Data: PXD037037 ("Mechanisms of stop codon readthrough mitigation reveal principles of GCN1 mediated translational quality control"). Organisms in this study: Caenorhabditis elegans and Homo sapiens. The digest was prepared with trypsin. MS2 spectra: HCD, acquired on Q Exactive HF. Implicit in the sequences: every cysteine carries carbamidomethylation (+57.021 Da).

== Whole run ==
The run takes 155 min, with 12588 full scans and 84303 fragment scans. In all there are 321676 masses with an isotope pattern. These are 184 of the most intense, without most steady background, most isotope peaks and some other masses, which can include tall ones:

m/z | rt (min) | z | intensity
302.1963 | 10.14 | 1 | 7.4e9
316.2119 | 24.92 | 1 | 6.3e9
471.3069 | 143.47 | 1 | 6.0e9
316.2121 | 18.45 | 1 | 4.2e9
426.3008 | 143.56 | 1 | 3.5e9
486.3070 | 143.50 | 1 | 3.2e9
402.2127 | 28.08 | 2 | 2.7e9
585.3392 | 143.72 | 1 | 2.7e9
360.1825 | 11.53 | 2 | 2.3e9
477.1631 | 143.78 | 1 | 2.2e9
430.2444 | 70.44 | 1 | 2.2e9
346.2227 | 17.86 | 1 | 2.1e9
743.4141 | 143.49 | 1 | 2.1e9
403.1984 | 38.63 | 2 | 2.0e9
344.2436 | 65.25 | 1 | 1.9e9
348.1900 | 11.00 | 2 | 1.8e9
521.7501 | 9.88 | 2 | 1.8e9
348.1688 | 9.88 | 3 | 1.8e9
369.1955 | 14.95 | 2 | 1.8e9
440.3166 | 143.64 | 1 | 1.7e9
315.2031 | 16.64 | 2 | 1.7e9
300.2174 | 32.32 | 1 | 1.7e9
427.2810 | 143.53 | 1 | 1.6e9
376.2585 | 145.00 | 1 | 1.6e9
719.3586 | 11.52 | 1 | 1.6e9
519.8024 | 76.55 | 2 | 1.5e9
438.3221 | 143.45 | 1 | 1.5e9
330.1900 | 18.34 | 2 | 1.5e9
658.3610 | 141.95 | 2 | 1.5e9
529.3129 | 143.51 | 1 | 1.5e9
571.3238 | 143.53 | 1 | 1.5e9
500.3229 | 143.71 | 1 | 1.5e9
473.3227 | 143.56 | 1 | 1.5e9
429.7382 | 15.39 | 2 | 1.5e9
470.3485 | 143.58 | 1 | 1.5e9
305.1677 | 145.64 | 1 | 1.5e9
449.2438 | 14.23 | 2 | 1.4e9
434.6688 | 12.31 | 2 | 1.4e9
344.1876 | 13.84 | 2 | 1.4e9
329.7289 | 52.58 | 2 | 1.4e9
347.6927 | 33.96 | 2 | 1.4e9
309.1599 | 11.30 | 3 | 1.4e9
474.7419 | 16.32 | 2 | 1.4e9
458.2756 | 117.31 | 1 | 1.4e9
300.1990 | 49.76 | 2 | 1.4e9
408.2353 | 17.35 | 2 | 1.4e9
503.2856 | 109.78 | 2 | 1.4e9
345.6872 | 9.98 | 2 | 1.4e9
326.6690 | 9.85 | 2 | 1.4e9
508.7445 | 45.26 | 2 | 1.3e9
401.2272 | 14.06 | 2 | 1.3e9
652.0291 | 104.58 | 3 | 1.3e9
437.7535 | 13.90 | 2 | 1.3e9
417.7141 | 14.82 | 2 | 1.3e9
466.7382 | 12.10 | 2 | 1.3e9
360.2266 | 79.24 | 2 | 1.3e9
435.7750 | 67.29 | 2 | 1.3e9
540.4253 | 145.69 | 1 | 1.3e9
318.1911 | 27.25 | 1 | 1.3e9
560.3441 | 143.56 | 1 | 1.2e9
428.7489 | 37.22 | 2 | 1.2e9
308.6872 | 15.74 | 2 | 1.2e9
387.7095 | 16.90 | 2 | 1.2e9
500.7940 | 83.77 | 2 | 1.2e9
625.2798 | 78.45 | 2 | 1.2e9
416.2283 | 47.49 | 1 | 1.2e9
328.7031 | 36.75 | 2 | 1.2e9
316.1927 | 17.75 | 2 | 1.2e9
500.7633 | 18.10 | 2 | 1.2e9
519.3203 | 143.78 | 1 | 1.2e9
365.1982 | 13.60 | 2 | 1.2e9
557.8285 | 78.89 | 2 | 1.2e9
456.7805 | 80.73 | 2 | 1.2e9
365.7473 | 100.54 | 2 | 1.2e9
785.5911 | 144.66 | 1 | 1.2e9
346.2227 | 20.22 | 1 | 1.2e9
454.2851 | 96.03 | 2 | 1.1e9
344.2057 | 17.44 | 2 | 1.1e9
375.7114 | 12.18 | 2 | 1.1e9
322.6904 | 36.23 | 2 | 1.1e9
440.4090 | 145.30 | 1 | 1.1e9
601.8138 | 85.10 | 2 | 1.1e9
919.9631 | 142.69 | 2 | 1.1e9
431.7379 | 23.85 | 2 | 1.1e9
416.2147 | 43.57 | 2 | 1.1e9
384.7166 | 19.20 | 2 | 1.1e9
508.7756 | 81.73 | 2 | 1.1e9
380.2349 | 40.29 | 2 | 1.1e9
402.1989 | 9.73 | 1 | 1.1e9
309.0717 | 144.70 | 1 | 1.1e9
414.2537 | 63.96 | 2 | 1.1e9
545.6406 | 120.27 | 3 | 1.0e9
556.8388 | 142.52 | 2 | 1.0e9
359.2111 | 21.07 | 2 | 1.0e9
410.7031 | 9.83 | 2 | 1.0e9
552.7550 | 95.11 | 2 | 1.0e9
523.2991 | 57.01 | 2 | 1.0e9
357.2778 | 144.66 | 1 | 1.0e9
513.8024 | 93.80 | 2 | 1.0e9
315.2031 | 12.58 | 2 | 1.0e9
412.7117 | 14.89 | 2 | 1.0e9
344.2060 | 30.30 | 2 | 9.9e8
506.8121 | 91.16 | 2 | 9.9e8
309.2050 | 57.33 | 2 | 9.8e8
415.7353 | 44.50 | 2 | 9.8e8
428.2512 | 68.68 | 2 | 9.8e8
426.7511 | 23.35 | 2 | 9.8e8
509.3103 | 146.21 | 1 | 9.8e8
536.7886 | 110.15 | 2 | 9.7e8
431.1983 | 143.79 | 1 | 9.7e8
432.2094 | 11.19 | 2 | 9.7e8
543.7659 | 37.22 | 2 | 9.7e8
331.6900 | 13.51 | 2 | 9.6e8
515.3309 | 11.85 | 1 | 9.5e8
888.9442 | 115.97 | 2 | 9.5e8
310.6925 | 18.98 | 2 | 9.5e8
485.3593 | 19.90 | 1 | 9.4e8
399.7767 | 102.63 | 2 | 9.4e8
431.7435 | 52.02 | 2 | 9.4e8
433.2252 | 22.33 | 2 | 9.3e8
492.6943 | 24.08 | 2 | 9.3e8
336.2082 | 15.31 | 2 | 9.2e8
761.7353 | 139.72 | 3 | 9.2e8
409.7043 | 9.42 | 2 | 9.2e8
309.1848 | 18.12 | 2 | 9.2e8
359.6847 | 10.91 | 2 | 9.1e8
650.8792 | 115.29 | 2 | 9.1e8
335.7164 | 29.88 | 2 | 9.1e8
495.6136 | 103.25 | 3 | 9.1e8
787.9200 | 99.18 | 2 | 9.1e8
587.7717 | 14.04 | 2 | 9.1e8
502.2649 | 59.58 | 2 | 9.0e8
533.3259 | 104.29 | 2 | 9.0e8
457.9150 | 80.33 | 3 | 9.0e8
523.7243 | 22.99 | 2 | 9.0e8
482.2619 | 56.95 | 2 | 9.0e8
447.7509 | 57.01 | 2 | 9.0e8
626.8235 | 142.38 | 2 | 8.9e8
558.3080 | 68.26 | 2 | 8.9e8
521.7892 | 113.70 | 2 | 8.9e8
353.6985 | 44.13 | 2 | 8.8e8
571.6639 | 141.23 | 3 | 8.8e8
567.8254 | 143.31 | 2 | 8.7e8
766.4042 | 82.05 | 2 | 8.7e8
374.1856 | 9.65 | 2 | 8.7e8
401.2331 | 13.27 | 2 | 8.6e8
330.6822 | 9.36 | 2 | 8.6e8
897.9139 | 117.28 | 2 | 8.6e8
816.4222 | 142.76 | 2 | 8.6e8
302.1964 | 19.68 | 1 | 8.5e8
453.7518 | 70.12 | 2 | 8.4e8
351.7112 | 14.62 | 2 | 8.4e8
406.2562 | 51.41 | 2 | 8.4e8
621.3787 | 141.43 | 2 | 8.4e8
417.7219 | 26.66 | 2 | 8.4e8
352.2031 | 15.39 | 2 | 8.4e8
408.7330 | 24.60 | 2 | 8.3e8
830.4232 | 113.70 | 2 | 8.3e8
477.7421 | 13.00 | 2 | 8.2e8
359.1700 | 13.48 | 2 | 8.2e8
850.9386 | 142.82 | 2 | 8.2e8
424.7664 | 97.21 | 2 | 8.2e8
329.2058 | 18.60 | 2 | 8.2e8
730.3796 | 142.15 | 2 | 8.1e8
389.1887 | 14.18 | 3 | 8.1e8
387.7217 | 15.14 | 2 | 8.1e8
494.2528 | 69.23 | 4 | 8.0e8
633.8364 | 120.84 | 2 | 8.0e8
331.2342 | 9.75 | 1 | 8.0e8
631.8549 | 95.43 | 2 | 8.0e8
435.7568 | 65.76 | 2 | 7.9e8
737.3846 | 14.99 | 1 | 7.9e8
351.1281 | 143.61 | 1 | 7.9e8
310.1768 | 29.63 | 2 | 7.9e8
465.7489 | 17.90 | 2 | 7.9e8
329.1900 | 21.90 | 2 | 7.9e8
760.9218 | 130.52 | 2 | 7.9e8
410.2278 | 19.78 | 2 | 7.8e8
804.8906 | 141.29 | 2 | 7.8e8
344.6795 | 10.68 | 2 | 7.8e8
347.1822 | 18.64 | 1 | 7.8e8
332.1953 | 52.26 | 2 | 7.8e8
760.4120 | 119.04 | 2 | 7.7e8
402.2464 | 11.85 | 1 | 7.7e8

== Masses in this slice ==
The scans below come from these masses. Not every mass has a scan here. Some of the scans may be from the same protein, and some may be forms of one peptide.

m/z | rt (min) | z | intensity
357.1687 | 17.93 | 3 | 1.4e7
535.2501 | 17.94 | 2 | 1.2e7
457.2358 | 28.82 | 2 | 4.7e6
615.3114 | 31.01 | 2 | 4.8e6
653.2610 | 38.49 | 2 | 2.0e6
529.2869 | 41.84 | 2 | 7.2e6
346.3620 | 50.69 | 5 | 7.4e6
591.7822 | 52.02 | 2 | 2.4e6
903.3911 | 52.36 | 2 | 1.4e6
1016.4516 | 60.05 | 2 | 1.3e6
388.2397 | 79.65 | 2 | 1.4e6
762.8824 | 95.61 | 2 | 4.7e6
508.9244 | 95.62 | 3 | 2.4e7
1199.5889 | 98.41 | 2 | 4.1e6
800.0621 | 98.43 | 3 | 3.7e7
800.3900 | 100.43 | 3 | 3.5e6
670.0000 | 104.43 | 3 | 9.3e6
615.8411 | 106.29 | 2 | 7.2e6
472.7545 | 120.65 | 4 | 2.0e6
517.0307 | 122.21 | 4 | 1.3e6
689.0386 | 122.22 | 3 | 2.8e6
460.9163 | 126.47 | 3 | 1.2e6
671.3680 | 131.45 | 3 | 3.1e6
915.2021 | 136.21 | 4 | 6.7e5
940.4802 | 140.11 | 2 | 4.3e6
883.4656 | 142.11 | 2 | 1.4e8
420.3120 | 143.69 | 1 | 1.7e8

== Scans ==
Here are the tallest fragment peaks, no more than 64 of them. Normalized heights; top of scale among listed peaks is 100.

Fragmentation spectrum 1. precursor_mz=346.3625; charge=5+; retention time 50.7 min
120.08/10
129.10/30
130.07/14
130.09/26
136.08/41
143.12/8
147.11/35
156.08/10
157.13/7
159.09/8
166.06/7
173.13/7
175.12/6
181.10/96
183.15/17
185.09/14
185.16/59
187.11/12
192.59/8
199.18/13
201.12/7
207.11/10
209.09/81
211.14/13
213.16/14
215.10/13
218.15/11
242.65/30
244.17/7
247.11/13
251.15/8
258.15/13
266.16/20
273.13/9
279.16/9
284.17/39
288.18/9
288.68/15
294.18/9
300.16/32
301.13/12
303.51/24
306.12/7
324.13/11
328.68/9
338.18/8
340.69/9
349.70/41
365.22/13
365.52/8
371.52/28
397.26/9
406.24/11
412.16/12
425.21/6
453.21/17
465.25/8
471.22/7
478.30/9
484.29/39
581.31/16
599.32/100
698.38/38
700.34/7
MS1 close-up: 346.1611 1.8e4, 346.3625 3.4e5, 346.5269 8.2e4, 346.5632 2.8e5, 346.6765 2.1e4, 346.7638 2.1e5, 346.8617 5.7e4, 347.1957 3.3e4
Rank 1: EYHADIREWDHEK
Match confidence: highly likely
Next best: nothing close
Identified fragments:
y(1)-H2O: 129.10
y(1)-NH3: 130.09
imm. Y: 136.08
y(1): 147.11
imm. W: 159.09
y(3)++: 207.11
y(2)-H2O: 258.15
y(8)+++: 371.52
b(3)-H2O: 412.16
Looks chimeric with: EPIVDSLHK (3+, m/z 346.53): y(2) 284.17, y(3) 397.26, y(4) 484.29, y(5) 599.32, y(6) 698.38

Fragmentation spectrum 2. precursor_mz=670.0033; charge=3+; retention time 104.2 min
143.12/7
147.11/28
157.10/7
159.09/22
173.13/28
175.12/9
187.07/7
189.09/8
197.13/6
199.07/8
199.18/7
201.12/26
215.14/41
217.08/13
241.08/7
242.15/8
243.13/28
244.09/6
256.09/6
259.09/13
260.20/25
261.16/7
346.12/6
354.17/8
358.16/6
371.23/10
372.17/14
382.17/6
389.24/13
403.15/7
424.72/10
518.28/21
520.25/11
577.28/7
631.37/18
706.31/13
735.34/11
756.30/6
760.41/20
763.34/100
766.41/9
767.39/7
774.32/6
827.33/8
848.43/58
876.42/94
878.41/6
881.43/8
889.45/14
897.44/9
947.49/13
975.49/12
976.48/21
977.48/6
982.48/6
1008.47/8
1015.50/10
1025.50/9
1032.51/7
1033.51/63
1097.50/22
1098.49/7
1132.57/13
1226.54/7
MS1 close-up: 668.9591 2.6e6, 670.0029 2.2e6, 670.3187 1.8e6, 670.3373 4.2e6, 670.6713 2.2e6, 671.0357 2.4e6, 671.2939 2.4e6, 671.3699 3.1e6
Rank 1: ARYEGEGLVGSEELEELK
Match confidence: almost certain
Next best: nothing close
Identified fragments:
y(1): 147.11
internal VG: 157.10
internal EG: 187.07
internal SE-CO: 189.09
internal SE-H2O: 199.07
internal EL-CO: 215.14
internal SE: 217.08
internal EE-H2O: 241.08
internal EL: 243.13
internal GEG: 244.09
internal EE: 259.09
y(2): 260.20
internal SEE: 346.12
internal EEL-H2O: 354.17
y(3)-H2O: 371.23
internal EEL: 372.17
b(7)++: 382.17
y(3): 389.24
internal GSEE: 403.15
y(4): 518.28
b(4): 520.25
b(5): 577.28
y(5): 631.37
b(6): 706.31
a(7): 735.34
y(6): 760.41
b(7): 763.34
a(8): 848.43
b(8): 876.42
y(7): 889.45
a(9): 947.49
b(9): 975.49
y(8): 976.48
b(10)-NH3: 1015.50
b(10): 1032.51
y(9): 1033.51
y(10): 1132.57

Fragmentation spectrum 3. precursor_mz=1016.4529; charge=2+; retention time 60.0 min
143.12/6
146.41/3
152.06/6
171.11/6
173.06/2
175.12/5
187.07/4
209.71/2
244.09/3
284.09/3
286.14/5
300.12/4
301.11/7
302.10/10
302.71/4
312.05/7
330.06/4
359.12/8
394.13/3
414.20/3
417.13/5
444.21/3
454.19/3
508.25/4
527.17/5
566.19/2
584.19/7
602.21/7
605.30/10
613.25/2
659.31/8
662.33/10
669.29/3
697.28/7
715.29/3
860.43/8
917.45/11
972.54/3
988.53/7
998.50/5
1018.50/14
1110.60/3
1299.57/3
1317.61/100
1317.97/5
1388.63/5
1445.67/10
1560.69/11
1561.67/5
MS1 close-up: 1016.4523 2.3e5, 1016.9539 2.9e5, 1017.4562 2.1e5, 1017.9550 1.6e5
Rank 1: GIDGEDGAP[Oxidation]GETGPTGPP[Oxidation]GYR
Match confidence: more likely than not
Next best: nothing close
Identified fragments:
a(2): 143.12
b(2): 171.11
internal DG: 173.06
y(1): 175.12
internal GE: 187.07
internal DGA: 244.09
b(3): 286.14
internal P[Oxidation]GE: 300.12
internal GEDG: 359.12
internal DGED: 417.13
b(5)-H2O: 454.19
y(4): 508.25
y(5): 605.30
y(13)++: 659.31
y(6): 662.33
b(8)-H2O: 697.28
b(8): 715.29
y(8): 860.43
y(9): 917.45
y(10): 1018.50
y(13): 1317.61
y(14): 1388.63
y(15): 1445.67
y(16): 1560.69

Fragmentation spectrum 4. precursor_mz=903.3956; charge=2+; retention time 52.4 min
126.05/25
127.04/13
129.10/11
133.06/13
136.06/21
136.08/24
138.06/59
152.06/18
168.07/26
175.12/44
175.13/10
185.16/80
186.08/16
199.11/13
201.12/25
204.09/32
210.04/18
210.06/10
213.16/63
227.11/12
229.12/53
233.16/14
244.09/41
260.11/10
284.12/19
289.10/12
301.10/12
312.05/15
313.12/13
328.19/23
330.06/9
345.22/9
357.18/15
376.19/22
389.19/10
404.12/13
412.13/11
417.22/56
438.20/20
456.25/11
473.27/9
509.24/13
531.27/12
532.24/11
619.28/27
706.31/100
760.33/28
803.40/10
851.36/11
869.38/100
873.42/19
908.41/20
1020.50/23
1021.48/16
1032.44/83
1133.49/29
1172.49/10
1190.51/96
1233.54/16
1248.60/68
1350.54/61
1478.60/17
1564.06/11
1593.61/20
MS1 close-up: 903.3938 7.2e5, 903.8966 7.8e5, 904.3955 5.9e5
Rank 1: VLDQCGTYYSSDNQR
Match confidence: almost certain
Next best: nothing close
Identified fragments:
imm. Y: 136.08
y(1): 175.12
a(2): 185.16
internal LD-CO: 201.12
b(2): 213.16
internal LD: 229.12
internal DQ: 244.09
internal QC: 289.10
b(3): 328.19
internal LDQ: 357.18
internal DQC: 404.12
y(3): 417.22
b(4): 456.25
y(4): 532.24
y(5): 619.28
y(6): 706.31
y(7)-H2O: 851.36
y(7): 869.38
y(8): 1032.44
y(9): 1133.49
y(10)-H2O: 1172.49
y(10): 1190.51
y(11): 1350.54
y(12): 1478.60
y(13): 1593.61

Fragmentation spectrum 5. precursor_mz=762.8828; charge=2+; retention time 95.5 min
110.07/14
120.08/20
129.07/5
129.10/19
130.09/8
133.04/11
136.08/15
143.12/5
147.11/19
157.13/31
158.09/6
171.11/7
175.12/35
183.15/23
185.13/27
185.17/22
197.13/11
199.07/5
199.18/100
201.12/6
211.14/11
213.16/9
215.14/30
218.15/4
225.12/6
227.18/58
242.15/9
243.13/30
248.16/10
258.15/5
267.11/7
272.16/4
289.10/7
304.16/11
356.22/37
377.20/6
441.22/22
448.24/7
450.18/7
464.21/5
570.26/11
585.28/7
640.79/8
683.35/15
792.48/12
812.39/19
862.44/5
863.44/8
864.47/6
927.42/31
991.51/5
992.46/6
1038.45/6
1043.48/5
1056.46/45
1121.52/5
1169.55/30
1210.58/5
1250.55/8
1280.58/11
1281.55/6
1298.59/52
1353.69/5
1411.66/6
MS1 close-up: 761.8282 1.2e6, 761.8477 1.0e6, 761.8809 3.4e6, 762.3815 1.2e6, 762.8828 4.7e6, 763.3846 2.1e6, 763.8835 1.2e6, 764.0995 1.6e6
Rank 1: IIEIEDELEHER
Match confidence: almost certain
Next best: nothing close
Identified fragments:
imm. H: 110.07
y(1)-NH3: 158.09
y(1): 175.12
a(2): 199.18
internal IE-CO: 215.14
internal IE-H2O: 225.12
b(2): 227.18
internal IE: 243.13
internal EH: 267.11
y(2): 304.16
b(3): 356.22
y(3): 441.22
y(7)++: 464.21
y(4): 570.26
y(9)++: 585.28
y(10)-H2O++: 640.79
y(5): 683.35
y(6): 812.39
y(7): 927.42
y(8)-H2O: 1038.45
y(8): 1056.46
y(9): 1169.55
y(10)-H2O: 1280.58
y(10): 1298.59

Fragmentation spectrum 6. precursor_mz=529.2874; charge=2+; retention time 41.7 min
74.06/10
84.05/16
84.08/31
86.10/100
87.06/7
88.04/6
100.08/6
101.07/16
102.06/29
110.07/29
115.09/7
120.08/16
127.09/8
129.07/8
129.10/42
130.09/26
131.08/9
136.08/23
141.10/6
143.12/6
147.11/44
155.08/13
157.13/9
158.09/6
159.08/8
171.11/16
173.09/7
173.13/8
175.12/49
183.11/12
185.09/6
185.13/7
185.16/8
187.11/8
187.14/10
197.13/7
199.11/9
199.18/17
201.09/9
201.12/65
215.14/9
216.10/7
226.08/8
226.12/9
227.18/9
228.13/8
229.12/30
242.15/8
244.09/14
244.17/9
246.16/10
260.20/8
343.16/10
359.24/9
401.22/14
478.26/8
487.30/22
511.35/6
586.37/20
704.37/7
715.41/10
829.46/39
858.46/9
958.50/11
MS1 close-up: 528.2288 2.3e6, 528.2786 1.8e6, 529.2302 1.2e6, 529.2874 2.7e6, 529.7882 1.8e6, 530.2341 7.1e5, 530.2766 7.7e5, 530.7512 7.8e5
Rank 1: VENEVQIAR
Match confidence: almost certain
Next best: nothing close
Identified fragments:
imm. E-H2O: 84.05
imm. L/I: 86.10
imm. N: 87.06
imm. Q: 101.07
imm. E: 102.06
y(1)-NH3: 158.09
y(1): 175.12
a(2): 201.12
b(2): 229.12
y(2): 246.16
b(3): 343.16
y(3): 359.24
y(4): 487.30
y(5): 586.37
y(6): 715.41
y(7): 829.46
y(8): 958.50

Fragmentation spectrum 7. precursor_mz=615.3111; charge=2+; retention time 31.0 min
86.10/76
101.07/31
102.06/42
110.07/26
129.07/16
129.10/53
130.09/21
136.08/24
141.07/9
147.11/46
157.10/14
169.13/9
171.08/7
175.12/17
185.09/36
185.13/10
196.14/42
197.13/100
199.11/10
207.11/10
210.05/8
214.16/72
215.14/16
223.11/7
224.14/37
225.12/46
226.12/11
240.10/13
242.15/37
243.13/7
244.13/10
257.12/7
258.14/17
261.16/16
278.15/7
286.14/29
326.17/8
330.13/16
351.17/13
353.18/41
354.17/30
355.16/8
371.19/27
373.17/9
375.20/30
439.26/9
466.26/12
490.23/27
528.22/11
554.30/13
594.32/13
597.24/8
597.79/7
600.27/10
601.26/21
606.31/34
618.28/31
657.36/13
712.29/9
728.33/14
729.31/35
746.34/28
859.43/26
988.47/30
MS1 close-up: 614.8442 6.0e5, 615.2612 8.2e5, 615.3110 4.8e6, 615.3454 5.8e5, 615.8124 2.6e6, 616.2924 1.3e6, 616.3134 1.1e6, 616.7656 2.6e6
Rank 1: QLEIQQDNNK
Match confidence: almost certain
Next best: nothing close
Identified fragments:
imm. L/I: 86.10
a(1): 101.07
imm. E: 102.06
y(1)-H2O: 129.10
y(1)-NH3: 130.09
y(1): 147.11
a(2): 214.16
internal LE-CO: 215.14
b(2)-H2O: 224.14
b(2)-NH3: 225.12
b(2): 242.15
internal LE: 243.13
y(2)-NH3: 244.13
internal QQ: 257.12
y(2): 261.16
b(3)-H2O: 353.18
b(3)-NH3: 354.17
b(3): 371.19
y(3): 375.20
y(4): 490.23
b(5)-H2O: 594.32
y(5)-H2O: 600.27
y(5)-NH3: 601.26
parent-H2O++: 606.31
y(5): 618.28
y(6)-H2O: 728.33
y(6)-NH3: 729.31
y(6): 746.34
y(7): 859.43
y(8): 988.47

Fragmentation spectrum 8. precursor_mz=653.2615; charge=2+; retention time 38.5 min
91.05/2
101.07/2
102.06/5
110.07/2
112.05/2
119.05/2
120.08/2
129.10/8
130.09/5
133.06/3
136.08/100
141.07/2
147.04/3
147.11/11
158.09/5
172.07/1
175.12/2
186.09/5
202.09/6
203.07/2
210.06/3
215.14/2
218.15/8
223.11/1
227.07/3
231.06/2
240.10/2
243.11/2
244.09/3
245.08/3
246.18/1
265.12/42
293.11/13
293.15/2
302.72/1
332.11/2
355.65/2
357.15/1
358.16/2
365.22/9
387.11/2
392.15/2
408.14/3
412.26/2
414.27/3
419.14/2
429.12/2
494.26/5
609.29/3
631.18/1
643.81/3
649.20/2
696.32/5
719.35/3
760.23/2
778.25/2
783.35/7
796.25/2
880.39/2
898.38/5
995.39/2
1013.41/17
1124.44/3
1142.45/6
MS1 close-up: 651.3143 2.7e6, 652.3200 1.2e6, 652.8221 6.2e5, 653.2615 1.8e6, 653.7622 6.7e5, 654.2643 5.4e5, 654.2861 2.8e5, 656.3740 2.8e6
Rank 1: YEDDSSDEFAK
Match confidence: almost certain
Next best: nothing close
Identified fragments:
imm. E: 102.06
imm. F: 120.08
y(1)-H2O: 129.10
y(1)-NH3: 130.09
imm. Y: 136.08
y(1): 147.11
internal DS: 203.07
y(2): 218.15
internal ED-H2O: 227.07
internal DD: 231.06
internal ED: 245.08
a(2): 265.12
b(2): 293.11
internal SDE: 332.11
y(3): 365.22
internal DEF: 392.15
b(3): 408.14
internal SSDE: 419.14
y(4): 494.26
y(5): 609.29
y(6): 696.32
y(7): 783.35
y(8): 898.38
y(9)-H2O: 995.39
y(9): 1013.41
y(10)-H2O: 1124.44
y(10): 1142.45

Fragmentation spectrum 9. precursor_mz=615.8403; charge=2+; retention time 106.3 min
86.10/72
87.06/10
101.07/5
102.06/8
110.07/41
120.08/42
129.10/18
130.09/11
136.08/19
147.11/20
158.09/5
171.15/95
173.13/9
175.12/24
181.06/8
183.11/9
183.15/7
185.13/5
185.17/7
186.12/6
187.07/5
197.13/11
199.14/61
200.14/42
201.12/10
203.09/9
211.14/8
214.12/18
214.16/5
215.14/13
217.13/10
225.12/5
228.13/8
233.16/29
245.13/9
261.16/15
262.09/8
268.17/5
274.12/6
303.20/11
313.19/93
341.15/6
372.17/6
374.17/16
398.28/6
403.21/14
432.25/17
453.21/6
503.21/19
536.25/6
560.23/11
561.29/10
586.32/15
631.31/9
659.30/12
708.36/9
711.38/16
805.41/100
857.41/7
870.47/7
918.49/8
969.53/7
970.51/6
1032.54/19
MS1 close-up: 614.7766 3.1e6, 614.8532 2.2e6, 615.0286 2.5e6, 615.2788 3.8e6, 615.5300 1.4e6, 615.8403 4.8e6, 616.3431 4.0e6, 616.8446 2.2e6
Rank 1: VVNIPFEEGVK
Match confidence: almost certain
Next best: nothing close
Identified fragments:
imm. L/I: 86.10
imm. N: 87.06
imm. E: 102.06
imm. F: 120.08
y(1)-H2O: 129.10
y(1)-NH3: 130.09
y(1): 147.11
a(2): 171.15
internal IP-CO: 183.15
internal VN-CO: 186.12
internal EG: 187.07
b(2): 199.14
internal NI-CO: 200.14
internal IP: 211.14
internal VN: 214.12
internal PF-CO: 217.13
internal NI: 228.13
internal PF: 245.13
y(3): 303.20
b(3): 313.19
internal PFE: 374.17
y(7)++: 403.21
y(4): 432.25
internal PFEE: 503.21
internal PFEEG: 560.23
y(5): 561.29
internal PFEEGV: 659.30
y(6): 708.36
y(7): 805.41
y(8): 918.49
y(9): 1032.54

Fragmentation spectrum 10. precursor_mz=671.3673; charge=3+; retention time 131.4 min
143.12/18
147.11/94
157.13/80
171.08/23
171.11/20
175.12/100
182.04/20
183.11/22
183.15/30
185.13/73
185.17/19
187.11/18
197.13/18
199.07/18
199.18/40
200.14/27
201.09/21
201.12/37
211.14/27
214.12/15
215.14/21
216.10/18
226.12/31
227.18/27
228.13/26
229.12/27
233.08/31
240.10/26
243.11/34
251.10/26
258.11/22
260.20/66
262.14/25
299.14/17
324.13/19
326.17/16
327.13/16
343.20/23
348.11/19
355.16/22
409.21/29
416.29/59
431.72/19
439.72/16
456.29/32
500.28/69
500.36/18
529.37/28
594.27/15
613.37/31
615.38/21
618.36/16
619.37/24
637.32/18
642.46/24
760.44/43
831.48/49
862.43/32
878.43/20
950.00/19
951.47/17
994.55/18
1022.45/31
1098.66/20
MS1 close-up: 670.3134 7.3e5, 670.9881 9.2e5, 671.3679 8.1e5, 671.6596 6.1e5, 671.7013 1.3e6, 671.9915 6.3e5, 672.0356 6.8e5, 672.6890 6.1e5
Rank 1: IAEQSFTHDNNLLIGVIK
Match confidence: almost certain
Next best: nothing close
Identified fragments:
y(1): 147.11
a(2): 157.13
b(2): 185.13
y(2): 260.20
y(4): 416.29
y(5): 529.37
y(11)++: 618.36
y(6): 642.46
y(17)++: 950.00
y(10): 1098.66

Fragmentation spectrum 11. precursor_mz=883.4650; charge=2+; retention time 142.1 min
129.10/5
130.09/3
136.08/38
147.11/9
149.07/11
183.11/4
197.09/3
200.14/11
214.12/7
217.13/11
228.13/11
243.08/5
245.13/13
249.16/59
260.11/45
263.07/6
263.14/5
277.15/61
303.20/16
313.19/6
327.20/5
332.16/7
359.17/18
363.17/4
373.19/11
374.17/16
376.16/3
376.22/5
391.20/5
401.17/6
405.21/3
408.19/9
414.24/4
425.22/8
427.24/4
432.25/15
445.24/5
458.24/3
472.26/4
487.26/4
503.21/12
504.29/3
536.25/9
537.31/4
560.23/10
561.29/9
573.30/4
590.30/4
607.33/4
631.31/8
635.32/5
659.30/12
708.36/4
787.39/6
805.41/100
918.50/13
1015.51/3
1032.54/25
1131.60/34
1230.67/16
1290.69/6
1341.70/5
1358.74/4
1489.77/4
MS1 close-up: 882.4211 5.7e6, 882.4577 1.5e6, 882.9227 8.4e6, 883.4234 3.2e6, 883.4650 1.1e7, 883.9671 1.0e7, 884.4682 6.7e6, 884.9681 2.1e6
Compared with scan 9, this peptide measures about 535.25 Da heavier. Shared peaks include that scan's y(1), y(3), y(4), y(5), y(6), y(7), y(8) and y(9).
Rank 1: YLMQVVNIPFEEGVK
Match confidence: almost certain
Next best: nothing close
Identified fragments:
y(1)-H2O: 129.10
y(1)-NH3: 130.09
imm. Y: 136.08
y(1): 147.11
internal QV-CO: 200.14
internal VN: 214.12
internal PF-CO: 217.13
internal QV: 228.13
internal PF: 245.13
a(2): 249.16
internal MQ: 260.11
b(2): 277.15
y(3): 303.20
internal VVN: 313.19
internal QVV: 327.20
internal MQV: 359.17
internal LMQ: 373.19
internal PFE: 374.17
b(3): 408.19
y(4)-H2O: 414.24
y(4): 432.25
internal MQVV: 458.24
internal LMQV: 472.26
internal IPFE: 487.26
internal PFEE: 503.21
b(4): 536.25
internal PFEEG: 560.23
y(5): 561.29
y(11)-NH3++: 607.33
b(5): 635.32
internal PFEEGV: 659.30
y(6): 708.36
y(7)-H2O: 787.39
y(7): 805.41
y(8): 918.50
y(9)-NH3: 1015.51
y(9): 1032.54
y(10): 1131.60
y(11): 1230.67
y(12)-NH3: 1341.70
y(12): 1358.74
y(13): 1489.77

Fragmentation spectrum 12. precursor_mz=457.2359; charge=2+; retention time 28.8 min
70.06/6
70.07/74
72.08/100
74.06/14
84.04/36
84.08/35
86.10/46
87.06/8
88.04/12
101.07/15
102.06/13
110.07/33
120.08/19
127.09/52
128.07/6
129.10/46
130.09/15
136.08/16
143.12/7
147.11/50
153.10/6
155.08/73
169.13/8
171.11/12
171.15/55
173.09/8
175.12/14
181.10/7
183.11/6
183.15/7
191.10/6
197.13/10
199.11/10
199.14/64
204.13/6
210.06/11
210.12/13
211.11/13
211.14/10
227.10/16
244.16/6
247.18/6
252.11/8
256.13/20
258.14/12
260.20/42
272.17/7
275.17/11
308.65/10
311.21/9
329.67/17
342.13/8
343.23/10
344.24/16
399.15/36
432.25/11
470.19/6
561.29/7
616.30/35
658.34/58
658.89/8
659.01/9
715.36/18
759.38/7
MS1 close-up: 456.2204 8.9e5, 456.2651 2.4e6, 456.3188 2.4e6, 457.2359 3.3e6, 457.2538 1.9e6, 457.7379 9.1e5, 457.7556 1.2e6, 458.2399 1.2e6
Rank 1: GPTPEGDLK
Match confidence: almost certain
Next best: nothing close
Identified fragments:
imm. P: 70.07
imm. T: 74.06
imm. E-H2O: 84.04
imm. K-NH3: 84.08
imm. L/I: 86.10
imm. D: 88.04
imm. E: 102.06
a(2): 127.09
y(1)-H2O: 129.10
y(1)-NH3: 130.09
y(1): 147.11
b(2): 155.08
b(3): 256.13
y(2): 260.20
y(6)++: 329.67
internal PEGD: 399.15
y(4): 432.25
y(5): 561.29
y(6): 658.34
y(7): 759.38

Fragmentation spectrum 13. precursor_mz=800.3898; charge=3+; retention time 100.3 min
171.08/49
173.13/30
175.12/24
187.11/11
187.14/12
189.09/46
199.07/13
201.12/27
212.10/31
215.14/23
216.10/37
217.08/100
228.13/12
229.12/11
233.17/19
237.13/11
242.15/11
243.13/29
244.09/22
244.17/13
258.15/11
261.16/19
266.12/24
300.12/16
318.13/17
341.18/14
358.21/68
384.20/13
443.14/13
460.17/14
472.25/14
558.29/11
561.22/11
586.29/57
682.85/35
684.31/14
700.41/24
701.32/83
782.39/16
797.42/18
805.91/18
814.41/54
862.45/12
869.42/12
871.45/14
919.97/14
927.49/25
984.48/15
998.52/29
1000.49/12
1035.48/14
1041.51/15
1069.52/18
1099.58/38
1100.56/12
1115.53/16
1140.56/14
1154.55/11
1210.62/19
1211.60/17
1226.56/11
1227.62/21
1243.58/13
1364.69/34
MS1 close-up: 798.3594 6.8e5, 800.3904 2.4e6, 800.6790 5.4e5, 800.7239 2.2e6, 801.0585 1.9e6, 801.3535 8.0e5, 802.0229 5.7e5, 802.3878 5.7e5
Rank 1: TDTNEDIFVHQTAIIN[Deamidated]NNPNK
Match confidence: highly likely
Next best: nothing close
Identified fragments:
a(2): 189.09
b(2)-H2O: 199.07
internal DI-CO: 201.12
internal NP: 212.10
internal TN: 216.10
b(2): 217.08
internal DI: 229.12
internal VH: 237.13
internal NE: 244.09
y(2): 261.16
internal HQ: 266.12
b(3)-H2O: 300.12
b(3): 318.13
y(3)-NH3: 341.18
y(3): 358.21
internal FVH: 384.20
internal DTNE: 460.17
y(4): 472.25
b(5): 561.22
y(5): 586.29
y(12)++: 682.85
y(6)-NH3: 684.31
y(6): 701.32
y(14)-NH3++: 797.42
y(14)++: 805.91
y(7): 814.41
y(15)++: 862.45
y(16)++: 919.97
y(8): 927.49
y(17)++: 984.48
y(9): 998.52
y(18)++: 1041.51
y(10): 1099.58
y(20)-H2O++: 1140.56
y(11)-NH3: 1210.62
y(11): 1227.62
y(12): 1364.69

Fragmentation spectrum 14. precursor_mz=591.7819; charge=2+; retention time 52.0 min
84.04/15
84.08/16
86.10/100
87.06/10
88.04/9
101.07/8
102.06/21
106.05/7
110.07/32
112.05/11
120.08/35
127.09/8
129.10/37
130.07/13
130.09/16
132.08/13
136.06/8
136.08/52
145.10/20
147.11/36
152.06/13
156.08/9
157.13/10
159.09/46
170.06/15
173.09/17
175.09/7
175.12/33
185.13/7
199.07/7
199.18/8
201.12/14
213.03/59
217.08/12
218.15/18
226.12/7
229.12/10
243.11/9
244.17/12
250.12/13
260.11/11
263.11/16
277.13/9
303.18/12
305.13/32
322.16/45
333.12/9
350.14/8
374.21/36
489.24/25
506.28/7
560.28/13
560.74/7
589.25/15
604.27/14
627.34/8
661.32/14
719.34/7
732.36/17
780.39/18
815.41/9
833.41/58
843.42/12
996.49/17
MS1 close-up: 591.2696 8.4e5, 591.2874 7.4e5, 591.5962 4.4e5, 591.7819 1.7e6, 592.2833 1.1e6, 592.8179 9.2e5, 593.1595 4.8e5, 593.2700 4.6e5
Rank 1: WYTATADAGAR
Match confidence: almost certain
Next best: nothing close
Identified fragments:
imm. D: 88.04
imm. Y: 136.08
imm. W: 159.09
y(1): 175.12
y(3): 303.18
a(2): 322.16
b(2): 350.14
y(4): 374.21
y(5): 489.24
y(6): 560.28
y(7): 661.32
y(8): 732.36
y(9)-H2O: 815.41
y(9): 833.41
y(10): 996.49

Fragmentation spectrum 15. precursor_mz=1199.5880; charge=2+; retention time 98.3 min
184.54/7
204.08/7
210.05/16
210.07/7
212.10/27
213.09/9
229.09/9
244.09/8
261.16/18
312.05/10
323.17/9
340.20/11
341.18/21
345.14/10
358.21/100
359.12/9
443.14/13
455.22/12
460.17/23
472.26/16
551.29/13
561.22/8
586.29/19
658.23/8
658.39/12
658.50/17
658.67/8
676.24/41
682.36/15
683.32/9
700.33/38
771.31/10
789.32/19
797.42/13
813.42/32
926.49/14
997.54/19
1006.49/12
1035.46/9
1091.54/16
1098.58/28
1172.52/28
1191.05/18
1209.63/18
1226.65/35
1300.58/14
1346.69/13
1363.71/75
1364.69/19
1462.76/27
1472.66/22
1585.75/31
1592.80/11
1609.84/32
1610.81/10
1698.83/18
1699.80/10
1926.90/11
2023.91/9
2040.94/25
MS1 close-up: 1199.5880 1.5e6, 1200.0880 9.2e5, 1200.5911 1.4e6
Against scan 13, the neutral mass is about 0.99 Da lighter. Recurring here: scan 13's b(5), y(2), y(3), y(4) and y(5). Moved by the same mass: scan 13's y(6) to 700.33, y(7) to 813.42, y(8) to 926.49, y(9) to 997.54, y(10) to 1098.58.
Rank 1: TDTNEDIFVHQTAIINNNPNK
Match confidence: almost certain
Next best: nothing close
Identified fragments:
internal NP: 212.10
internal NN: 229.09
internal NE: 244.09
y(2): 261.16
y(3)-H2O: 340.20
y(3)-NH3: 341.18
internal TNE: 345.14
y(3): 358.21
internal NED: 359.12
y(4)-NH3: 455.22
internal DTNE: 460.17
y(4): 472.26
b(5): 561.22
y(5): 586.29
b(6)-H2O: 658.23
b(6): 676.24
y(12)++: 682.36
y(6)-NH3: 683.32
y(6): 700.33
b(7)-H2O: 771.31
b(7): 789.32
y(7): 813.42
y(8): 926.49
y(9): 997.54
b(9): 1035.46
y(19)++: 1091.54
y(10): 1098.58
b(10): 1172.52
parent-NH3++: 1191.05
y(11)-NH3: 1209.63
y(11): 1226.65
b(11): 1300.58
y(12)-NH3: 1346.69
y(12): 1363.71
y(13): 1462.76
b(13): 1472.66
b(14): 1585.75
y(14)-NH3: 1592.80
y(14): 1609.84
b(15): 1698.83
b(17): 1926.90
b(18)-NH3: 2023.91
b(18): 2040.94

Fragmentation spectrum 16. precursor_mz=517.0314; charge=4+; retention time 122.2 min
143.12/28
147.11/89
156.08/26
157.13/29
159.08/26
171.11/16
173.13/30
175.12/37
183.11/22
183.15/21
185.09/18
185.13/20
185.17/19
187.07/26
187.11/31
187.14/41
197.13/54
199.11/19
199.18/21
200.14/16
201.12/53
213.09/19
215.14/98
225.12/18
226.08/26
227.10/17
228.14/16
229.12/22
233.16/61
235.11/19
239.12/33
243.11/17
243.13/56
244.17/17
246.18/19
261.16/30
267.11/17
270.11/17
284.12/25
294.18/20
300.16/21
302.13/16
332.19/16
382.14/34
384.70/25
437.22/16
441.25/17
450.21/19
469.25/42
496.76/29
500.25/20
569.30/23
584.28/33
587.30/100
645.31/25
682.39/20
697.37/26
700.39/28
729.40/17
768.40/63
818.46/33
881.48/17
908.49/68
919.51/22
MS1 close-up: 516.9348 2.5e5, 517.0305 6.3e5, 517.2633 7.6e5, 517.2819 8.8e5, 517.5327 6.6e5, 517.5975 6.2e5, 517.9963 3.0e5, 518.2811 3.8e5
Rank 1: KLETDINQLEIALDHANK
Match confidence: almost certain
Next best: nothing close
Identified fragments:
y(1): 147.11
y(2): 261.16
internal ALD: 300.16
y(3): 332.19
y(7)++: 384.70
internal ALDH: 437.22
y(8)++: 441.25
y(4): 469.25
y(9)-H2O++: 496.76
b(5)-H2O: 569.30
y(5): 584.28
b(5): 587.30
b(6)-H2O: 682.39
y(6): 697.37
b(6): 700.39
y(7): 768.40
y(8): 881.48

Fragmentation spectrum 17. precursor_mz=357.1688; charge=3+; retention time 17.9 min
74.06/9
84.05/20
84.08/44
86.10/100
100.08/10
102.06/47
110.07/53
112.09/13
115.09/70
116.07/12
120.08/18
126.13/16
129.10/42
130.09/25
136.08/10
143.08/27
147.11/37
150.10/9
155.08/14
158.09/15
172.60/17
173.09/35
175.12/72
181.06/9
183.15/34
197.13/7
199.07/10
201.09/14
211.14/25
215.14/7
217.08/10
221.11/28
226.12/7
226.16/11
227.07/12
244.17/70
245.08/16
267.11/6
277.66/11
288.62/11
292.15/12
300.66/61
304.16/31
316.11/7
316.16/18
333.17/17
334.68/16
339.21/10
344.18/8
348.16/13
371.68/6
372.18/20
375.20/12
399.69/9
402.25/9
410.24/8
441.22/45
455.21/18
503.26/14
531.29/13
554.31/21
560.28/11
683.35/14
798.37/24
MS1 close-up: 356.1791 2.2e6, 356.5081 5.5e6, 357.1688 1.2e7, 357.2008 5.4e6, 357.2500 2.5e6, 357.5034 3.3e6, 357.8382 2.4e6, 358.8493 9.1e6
Rank 1: AAEDELHER
Match confidence: almost certain
Next best: nothing close
Identified fragments:
imm. E-H2O: 84.05
imm. L/I: 86.10
imm. E: 102.06
imm. H: 110.07
imm. R-NH3: 112.09
a(2): 115.09
b(2): 143.08
y(1)-NH3: 158.09
y(1): 175.12
y(3)++: 221.11
y(4)++: 277.66
y(2): 304.16
internal AED: 316.11
y(5)-H2O++: 333.17
y(6)++: 399.69
y(3): 441.22
y(7)-H2O++: 455.21
y(4): 554.31
y(5): 683.35
y(6): 798.37

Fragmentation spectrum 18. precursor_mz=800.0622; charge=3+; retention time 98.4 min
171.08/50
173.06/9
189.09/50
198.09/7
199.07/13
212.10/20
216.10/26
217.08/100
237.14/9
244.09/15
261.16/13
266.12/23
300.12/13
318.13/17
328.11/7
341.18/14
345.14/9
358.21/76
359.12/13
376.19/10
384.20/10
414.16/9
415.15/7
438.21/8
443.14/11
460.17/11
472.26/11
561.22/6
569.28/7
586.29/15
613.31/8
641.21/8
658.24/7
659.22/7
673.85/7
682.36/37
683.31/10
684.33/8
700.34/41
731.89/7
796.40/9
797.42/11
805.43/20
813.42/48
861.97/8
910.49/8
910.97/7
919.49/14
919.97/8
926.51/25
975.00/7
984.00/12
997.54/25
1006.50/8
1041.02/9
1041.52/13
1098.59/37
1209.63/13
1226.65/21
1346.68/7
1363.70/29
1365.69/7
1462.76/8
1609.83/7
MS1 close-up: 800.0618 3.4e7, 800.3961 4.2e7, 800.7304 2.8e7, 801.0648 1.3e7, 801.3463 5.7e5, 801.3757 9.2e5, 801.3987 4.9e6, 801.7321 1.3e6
The same neutral mass as scan 15, in a different charge state and at about the same time. Recurring here: scan 15's y(7), y(8), y(9), y(10), y(11), y(12), y(12)++ and y(14).
Rank 1: TDTNEDIFVHQTAIINNNPNK
Match confidence: almost certain
Next best: nothing close
Identified fragments:
a(2): 189.09
internal TN-H2O: 198.09
b(2)-H2O: 199.07
internal NP: 212.10
internal TN: 216.10
b(2): 217.08
internal VH: 237.14
internal NE: 244.09
y(2): 261.16
internal HQ: 266.12
b(3)-H2O: 300.12
b(3): 318.13
y(3)-NH3: 341.18
internal TNE: 345.14
y(3): 358.21
internal NED: 359.12
internal DIF: 376.19
b(4)-H2O: 414.16
b(4)-NH3: 415.15
internal HQTA: 438.21
internal DTNE: 460.17
b(5): 561.22
y(5)-NH3: 569.28
y(5): 586.29
b(6)-H2O: 658.24
b(6)-NH3: 659.22
y(12)-NH3++: 673.85
y(12)++: 682.36
y(6)-NH3: 683.31
y(6): 700.34
y(13)++: 731.89
y(7)-NH3: 796.40
y(14)++: 805.43
y(7): 813.42
y(15)++: 861.97
y(16)-NH3++: 910.97
y(16)++: 919.49
y(8): 926.51
y(17)-H2O++: 975.00
y(17)++: 984.00
y(9): 997.54
y(18)++: 1041.02
y(18)++ M+1: 1041.52
y(10): 1098.59
y(11)-NH3: 1209.63
y(11): 1226.65
y(12)-NH3: 1346.68
y(12): 1363.70
y(14): 1609.83

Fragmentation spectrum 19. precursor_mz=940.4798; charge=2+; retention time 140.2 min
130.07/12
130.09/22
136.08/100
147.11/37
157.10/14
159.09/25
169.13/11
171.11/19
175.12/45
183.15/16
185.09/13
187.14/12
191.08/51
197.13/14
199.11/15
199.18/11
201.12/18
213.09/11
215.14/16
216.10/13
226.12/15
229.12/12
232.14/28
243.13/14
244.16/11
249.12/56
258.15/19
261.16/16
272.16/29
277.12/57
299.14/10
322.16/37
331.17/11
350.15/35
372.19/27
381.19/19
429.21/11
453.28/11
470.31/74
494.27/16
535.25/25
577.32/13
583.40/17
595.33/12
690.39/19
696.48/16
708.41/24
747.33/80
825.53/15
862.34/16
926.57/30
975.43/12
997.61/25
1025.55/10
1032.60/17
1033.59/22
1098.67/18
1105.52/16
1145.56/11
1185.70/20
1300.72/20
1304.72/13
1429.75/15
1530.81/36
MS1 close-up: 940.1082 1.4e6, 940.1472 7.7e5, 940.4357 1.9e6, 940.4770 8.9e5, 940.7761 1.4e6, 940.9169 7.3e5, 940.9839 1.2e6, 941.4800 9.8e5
Rank 1: YWTEDSTATEIIPVVR
Match confidence: almost certain
Next best: nothing close
Identified fragments:
imm. Y: 136.08
imm. W: 159.09
y(1): 175.12
a(2): 322.16
b(2): 350.15
y(4)-NH3: 453.28
y(4): 470.31
y(5): 583.40
y(6): 696.48
y(7): 825.53
y(8): 926.57
y(9): 997.61
y(10): 1098.67
y(11): 1185.70
y(12): 1300.72
y(13): 1429.75
y(14): 1530.81

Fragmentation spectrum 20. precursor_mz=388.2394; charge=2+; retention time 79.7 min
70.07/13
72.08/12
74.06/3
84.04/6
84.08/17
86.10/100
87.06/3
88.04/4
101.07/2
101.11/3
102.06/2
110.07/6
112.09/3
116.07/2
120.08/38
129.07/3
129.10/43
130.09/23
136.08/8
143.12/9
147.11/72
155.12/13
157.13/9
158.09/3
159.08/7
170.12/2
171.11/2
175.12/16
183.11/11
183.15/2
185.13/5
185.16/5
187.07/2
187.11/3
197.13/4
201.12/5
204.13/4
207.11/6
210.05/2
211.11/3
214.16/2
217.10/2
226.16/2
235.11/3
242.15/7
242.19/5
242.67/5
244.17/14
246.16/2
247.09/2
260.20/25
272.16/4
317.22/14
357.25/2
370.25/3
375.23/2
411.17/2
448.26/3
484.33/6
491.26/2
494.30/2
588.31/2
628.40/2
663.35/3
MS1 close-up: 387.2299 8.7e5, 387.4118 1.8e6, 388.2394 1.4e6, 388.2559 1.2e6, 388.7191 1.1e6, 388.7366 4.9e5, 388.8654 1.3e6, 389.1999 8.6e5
Rank 1: FSALLPK
Match confidence: highly likely
Next best: IASFIPK (less likely)
Different peptides fit this precursor.
Identified fragments (first sequence):
imm. P: 70.07
imm. K-NH3: 84.08
imm. L/I: 86.10
imm. K: 101.11
imm. F: 120.08
y(1)-H2O: 129.10
y(1)-NH3: 130.09
y(1): 147.11
internal AL-CO: 157.13
internal SA: 159.08
internal AL: 185.13
a(2): 207.11
b(2)-H2O: 217.10
y(2)-H2O: 226.16
b(2): 235.11
y(2): 244.17
internal SAL: 272.16
y(3): 357.25
y(6): 628.40

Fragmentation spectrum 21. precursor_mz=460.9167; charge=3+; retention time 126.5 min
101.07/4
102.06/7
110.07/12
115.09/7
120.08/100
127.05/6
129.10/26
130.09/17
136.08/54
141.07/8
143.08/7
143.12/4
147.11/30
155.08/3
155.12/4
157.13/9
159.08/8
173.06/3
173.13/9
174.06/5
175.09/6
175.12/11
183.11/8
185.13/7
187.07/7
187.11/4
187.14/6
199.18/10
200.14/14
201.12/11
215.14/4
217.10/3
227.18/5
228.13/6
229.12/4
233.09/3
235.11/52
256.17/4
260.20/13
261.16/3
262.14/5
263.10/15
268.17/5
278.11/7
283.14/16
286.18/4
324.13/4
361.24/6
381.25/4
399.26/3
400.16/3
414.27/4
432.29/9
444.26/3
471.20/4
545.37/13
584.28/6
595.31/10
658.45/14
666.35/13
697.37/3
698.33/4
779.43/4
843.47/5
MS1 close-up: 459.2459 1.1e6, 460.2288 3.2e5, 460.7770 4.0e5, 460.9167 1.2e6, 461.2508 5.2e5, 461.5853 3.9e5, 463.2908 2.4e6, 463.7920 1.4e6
Rank 1: FYNLADHFIIK
Match confidence: more likely than not
Next best: nothing close
Identified fragments:
imm. H: 110.07
imm. F: 120.08
y(1)-H2O: 129.10
y(1)-NH3: 130.09
imm. Y: 136.08
y(1): 147.11
y(3)++: 187.14
y(2): 260.20
a(2): 283.14
internal ADH: 324.13
internal DHF: 400.16
internal ADHF: 471.20
y(7): 843.47

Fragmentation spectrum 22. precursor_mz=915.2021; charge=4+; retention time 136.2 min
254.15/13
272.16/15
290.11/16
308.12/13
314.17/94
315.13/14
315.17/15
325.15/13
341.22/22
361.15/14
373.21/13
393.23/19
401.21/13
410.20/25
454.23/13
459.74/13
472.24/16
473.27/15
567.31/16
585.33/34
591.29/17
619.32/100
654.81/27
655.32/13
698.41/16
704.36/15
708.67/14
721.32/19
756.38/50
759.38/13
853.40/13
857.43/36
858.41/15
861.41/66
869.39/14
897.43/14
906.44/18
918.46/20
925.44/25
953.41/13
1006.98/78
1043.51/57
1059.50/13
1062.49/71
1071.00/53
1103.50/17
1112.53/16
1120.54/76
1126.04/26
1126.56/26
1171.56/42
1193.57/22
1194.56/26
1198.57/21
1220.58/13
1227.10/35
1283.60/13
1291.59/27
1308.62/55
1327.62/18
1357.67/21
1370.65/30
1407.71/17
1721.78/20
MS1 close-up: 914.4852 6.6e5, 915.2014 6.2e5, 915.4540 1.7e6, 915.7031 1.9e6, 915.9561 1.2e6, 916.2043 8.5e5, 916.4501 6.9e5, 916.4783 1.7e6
Rank 1: LAEITGIGYSAEGGVVQYQGEQVHQWTHPEFAR
Match confidence: almost certain
Next best: nothing close
Identified fragments:
internal ITG-H2O: 254.15
internal ITG: 272.16
internal GYS-H2O: 290.11
internal GYS: 308.12
b(3): 314.17
internal QGE: 315.13
y(3): 393.23
b(6)-H2O: 567.31
b(6): 585.33
y(5): 619.32
y(10)++: 654.81
b(7): 698.41
y(11)++: 704.36
y(6): 756.38
y(12)-H2O++: 759.38
y(7): 857.43
y(14)++: 861.41
y(15)++: 925.44
y(16)++: 1006.98
y(8): 1043.51
y(17)-NH3++: 1062.49
y(17)++: 1071.00
y(18)++: 1120.54
y(9): 1171.56
y(20)++: 1198.57
y(21)++: 1227.10
y(22)++: 1291.59
y(10): 1308.62
y(24)++: 1370.65
y(11): 1407.71
y(14): 1721.78

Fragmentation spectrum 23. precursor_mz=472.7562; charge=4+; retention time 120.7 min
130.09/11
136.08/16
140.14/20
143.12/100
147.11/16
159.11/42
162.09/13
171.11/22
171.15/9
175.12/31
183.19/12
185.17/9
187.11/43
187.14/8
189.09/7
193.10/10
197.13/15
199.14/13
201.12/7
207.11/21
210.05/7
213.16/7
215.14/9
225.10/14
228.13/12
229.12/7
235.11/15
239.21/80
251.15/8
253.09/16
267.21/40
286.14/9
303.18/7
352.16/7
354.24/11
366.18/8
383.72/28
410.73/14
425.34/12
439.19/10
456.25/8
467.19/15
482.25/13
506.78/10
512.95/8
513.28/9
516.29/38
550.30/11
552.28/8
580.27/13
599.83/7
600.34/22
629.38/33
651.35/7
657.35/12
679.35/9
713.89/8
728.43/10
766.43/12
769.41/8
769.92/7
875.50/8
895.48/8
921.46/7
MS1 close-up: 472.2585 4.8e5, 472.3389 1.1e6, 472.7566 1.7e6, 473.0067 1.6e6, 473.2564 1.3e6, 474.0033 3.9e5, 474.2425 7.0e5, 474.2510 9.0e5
Rank 1: FSVQLDVSHFKPENLK
Match confidence: almost certain
Next best: nothing close
Identified fragments:
y(1)-NH3: 130.09
y(1): 147.11
a(2): 207.11
b(2): 235.11
y(8)++: 506.78
y(9)++: 550.30
y(10)++: 599.83
y(5): 600.34
y(11)++: 657.35
y(12)++: 713.89
y(6): 728.43
y(13)-NH3++: 769.41
y(7): 875.50

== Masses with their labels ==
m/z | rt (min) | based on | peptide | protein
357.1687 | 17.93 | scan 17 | AAEDELHER | myo-1
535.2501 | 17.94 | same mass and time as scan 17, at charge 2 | AAEDELHER | myo-1
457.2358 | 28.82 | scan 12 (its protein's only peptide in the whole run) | GPTPEGDLK | dpy-10 (rests on one peptide)
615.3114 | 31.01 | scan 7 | QLEIQQDNNK | myo-1
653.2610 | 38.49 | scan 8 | YEDDSSDEFAK | ugt-39
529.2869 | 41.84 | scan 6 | VENEVQIAR | myo-1
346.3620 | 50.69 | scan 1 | EYHADIREWDHEK | ATP synthase F(0) complex subunit e, mitochondrial (Q21732)
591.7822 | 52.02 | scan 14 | WYTATADAGAR | myo-1
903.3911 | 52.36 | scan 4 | VLDQCGTYYSSDNQR | pmr-1
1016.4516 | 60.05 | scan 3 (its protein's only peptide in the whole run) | GIDGEDGAP[Oxidation]GETGPTGPP[Oxidation]GYR (uncertain) | dpy-10, if the peptide is right (rests on one peptide)
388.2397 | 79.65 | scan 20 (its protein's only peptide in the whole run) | FSALLPK | exos-1 (rests on one peptide)
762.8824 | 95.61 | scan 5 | IIEIEDELEHER | myo-1
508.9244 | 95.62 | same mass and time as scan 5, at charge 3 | IIEIEDELEHER | myo-1
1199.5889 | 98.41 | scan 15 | TDTNEDIFVHQTAIINNNPNK | cey-1
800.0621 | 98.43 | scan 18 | TDTNEDIFVHQTAIINNNPNK | cey-1
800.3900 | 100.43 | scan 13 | TDTNEDIFVHQTAIIN[Deamidated]NNPNK | cey-1
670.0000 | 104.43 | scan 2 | ARYEGEGLVGSEELEELK | myo-1
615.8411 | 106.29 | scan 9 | VVNIPFEEGVK | ATP synthase F(0) complex subunit e, mitochondrial (Q21732)
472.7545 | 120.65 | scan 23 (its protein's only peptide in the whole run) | FSVQLDVSHFKPENLK | hsp-16.41 (rests on one peptide)
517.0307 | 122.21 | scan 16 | KLETDINQLEIALDHANK | myo-1
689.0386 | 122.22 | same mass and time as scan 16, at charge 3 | KLETDINQLEIALDHANK | myo-1
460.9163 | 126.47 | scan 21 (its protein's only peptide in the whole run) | FYNLADHFIIK (uncertain) | C49G7.10, if the peptide is right (rests on one peptide)
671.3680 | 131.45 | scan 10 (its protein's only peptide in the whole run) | IAEQSFTHDNNLLIGVIK | TransThyretin-Related family domain (A4UVL1) (rests on one peptide)
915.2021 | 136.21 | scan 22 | LAEITGIGYSAEGGVVQYQGEQVHQWTHPEFAR | pmr-1
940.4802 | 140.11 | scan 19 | YWTEDSTATEIIPVVR | ugt-39
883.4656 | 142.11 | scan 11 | YLMQVVNIPFEEGVK | ATP synthase F(0) complex subunit e, mitochondrial (Q21732)
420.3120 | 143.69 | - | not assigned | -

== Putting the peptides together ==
- Scans 1, 9 and 11: 3 peptides of ATP synthase F(0) complex subunit e, mitochondrial (CELE_R04F11.2, Q21732). These scans cover residues 48-60 and 82-96 of its 107 residues.
- Scans 2, 5, 6, 7, 14, 16 and 17: 7 peptides of Myosin-1 (myo-1, P02567). These scans cover residues 801-811, 1122-1133, 1163-1172, 1325-1333, 1380-1397, 1624-1641 and 1737-1745 of its 1938 residues.
- Scans 4 and 22: 2 peptides of Calcium-transporting ATPase (pmr-1, G5EDU1). These scans cover residues 435-467 and 547-561 of its 978 residues.
- Scans 8 and 19: 2 peptides of glucuronosyltransferase (ugt-39, H2KZP8). These scans cover residues 95-110 and 332-342 of its 523 residues.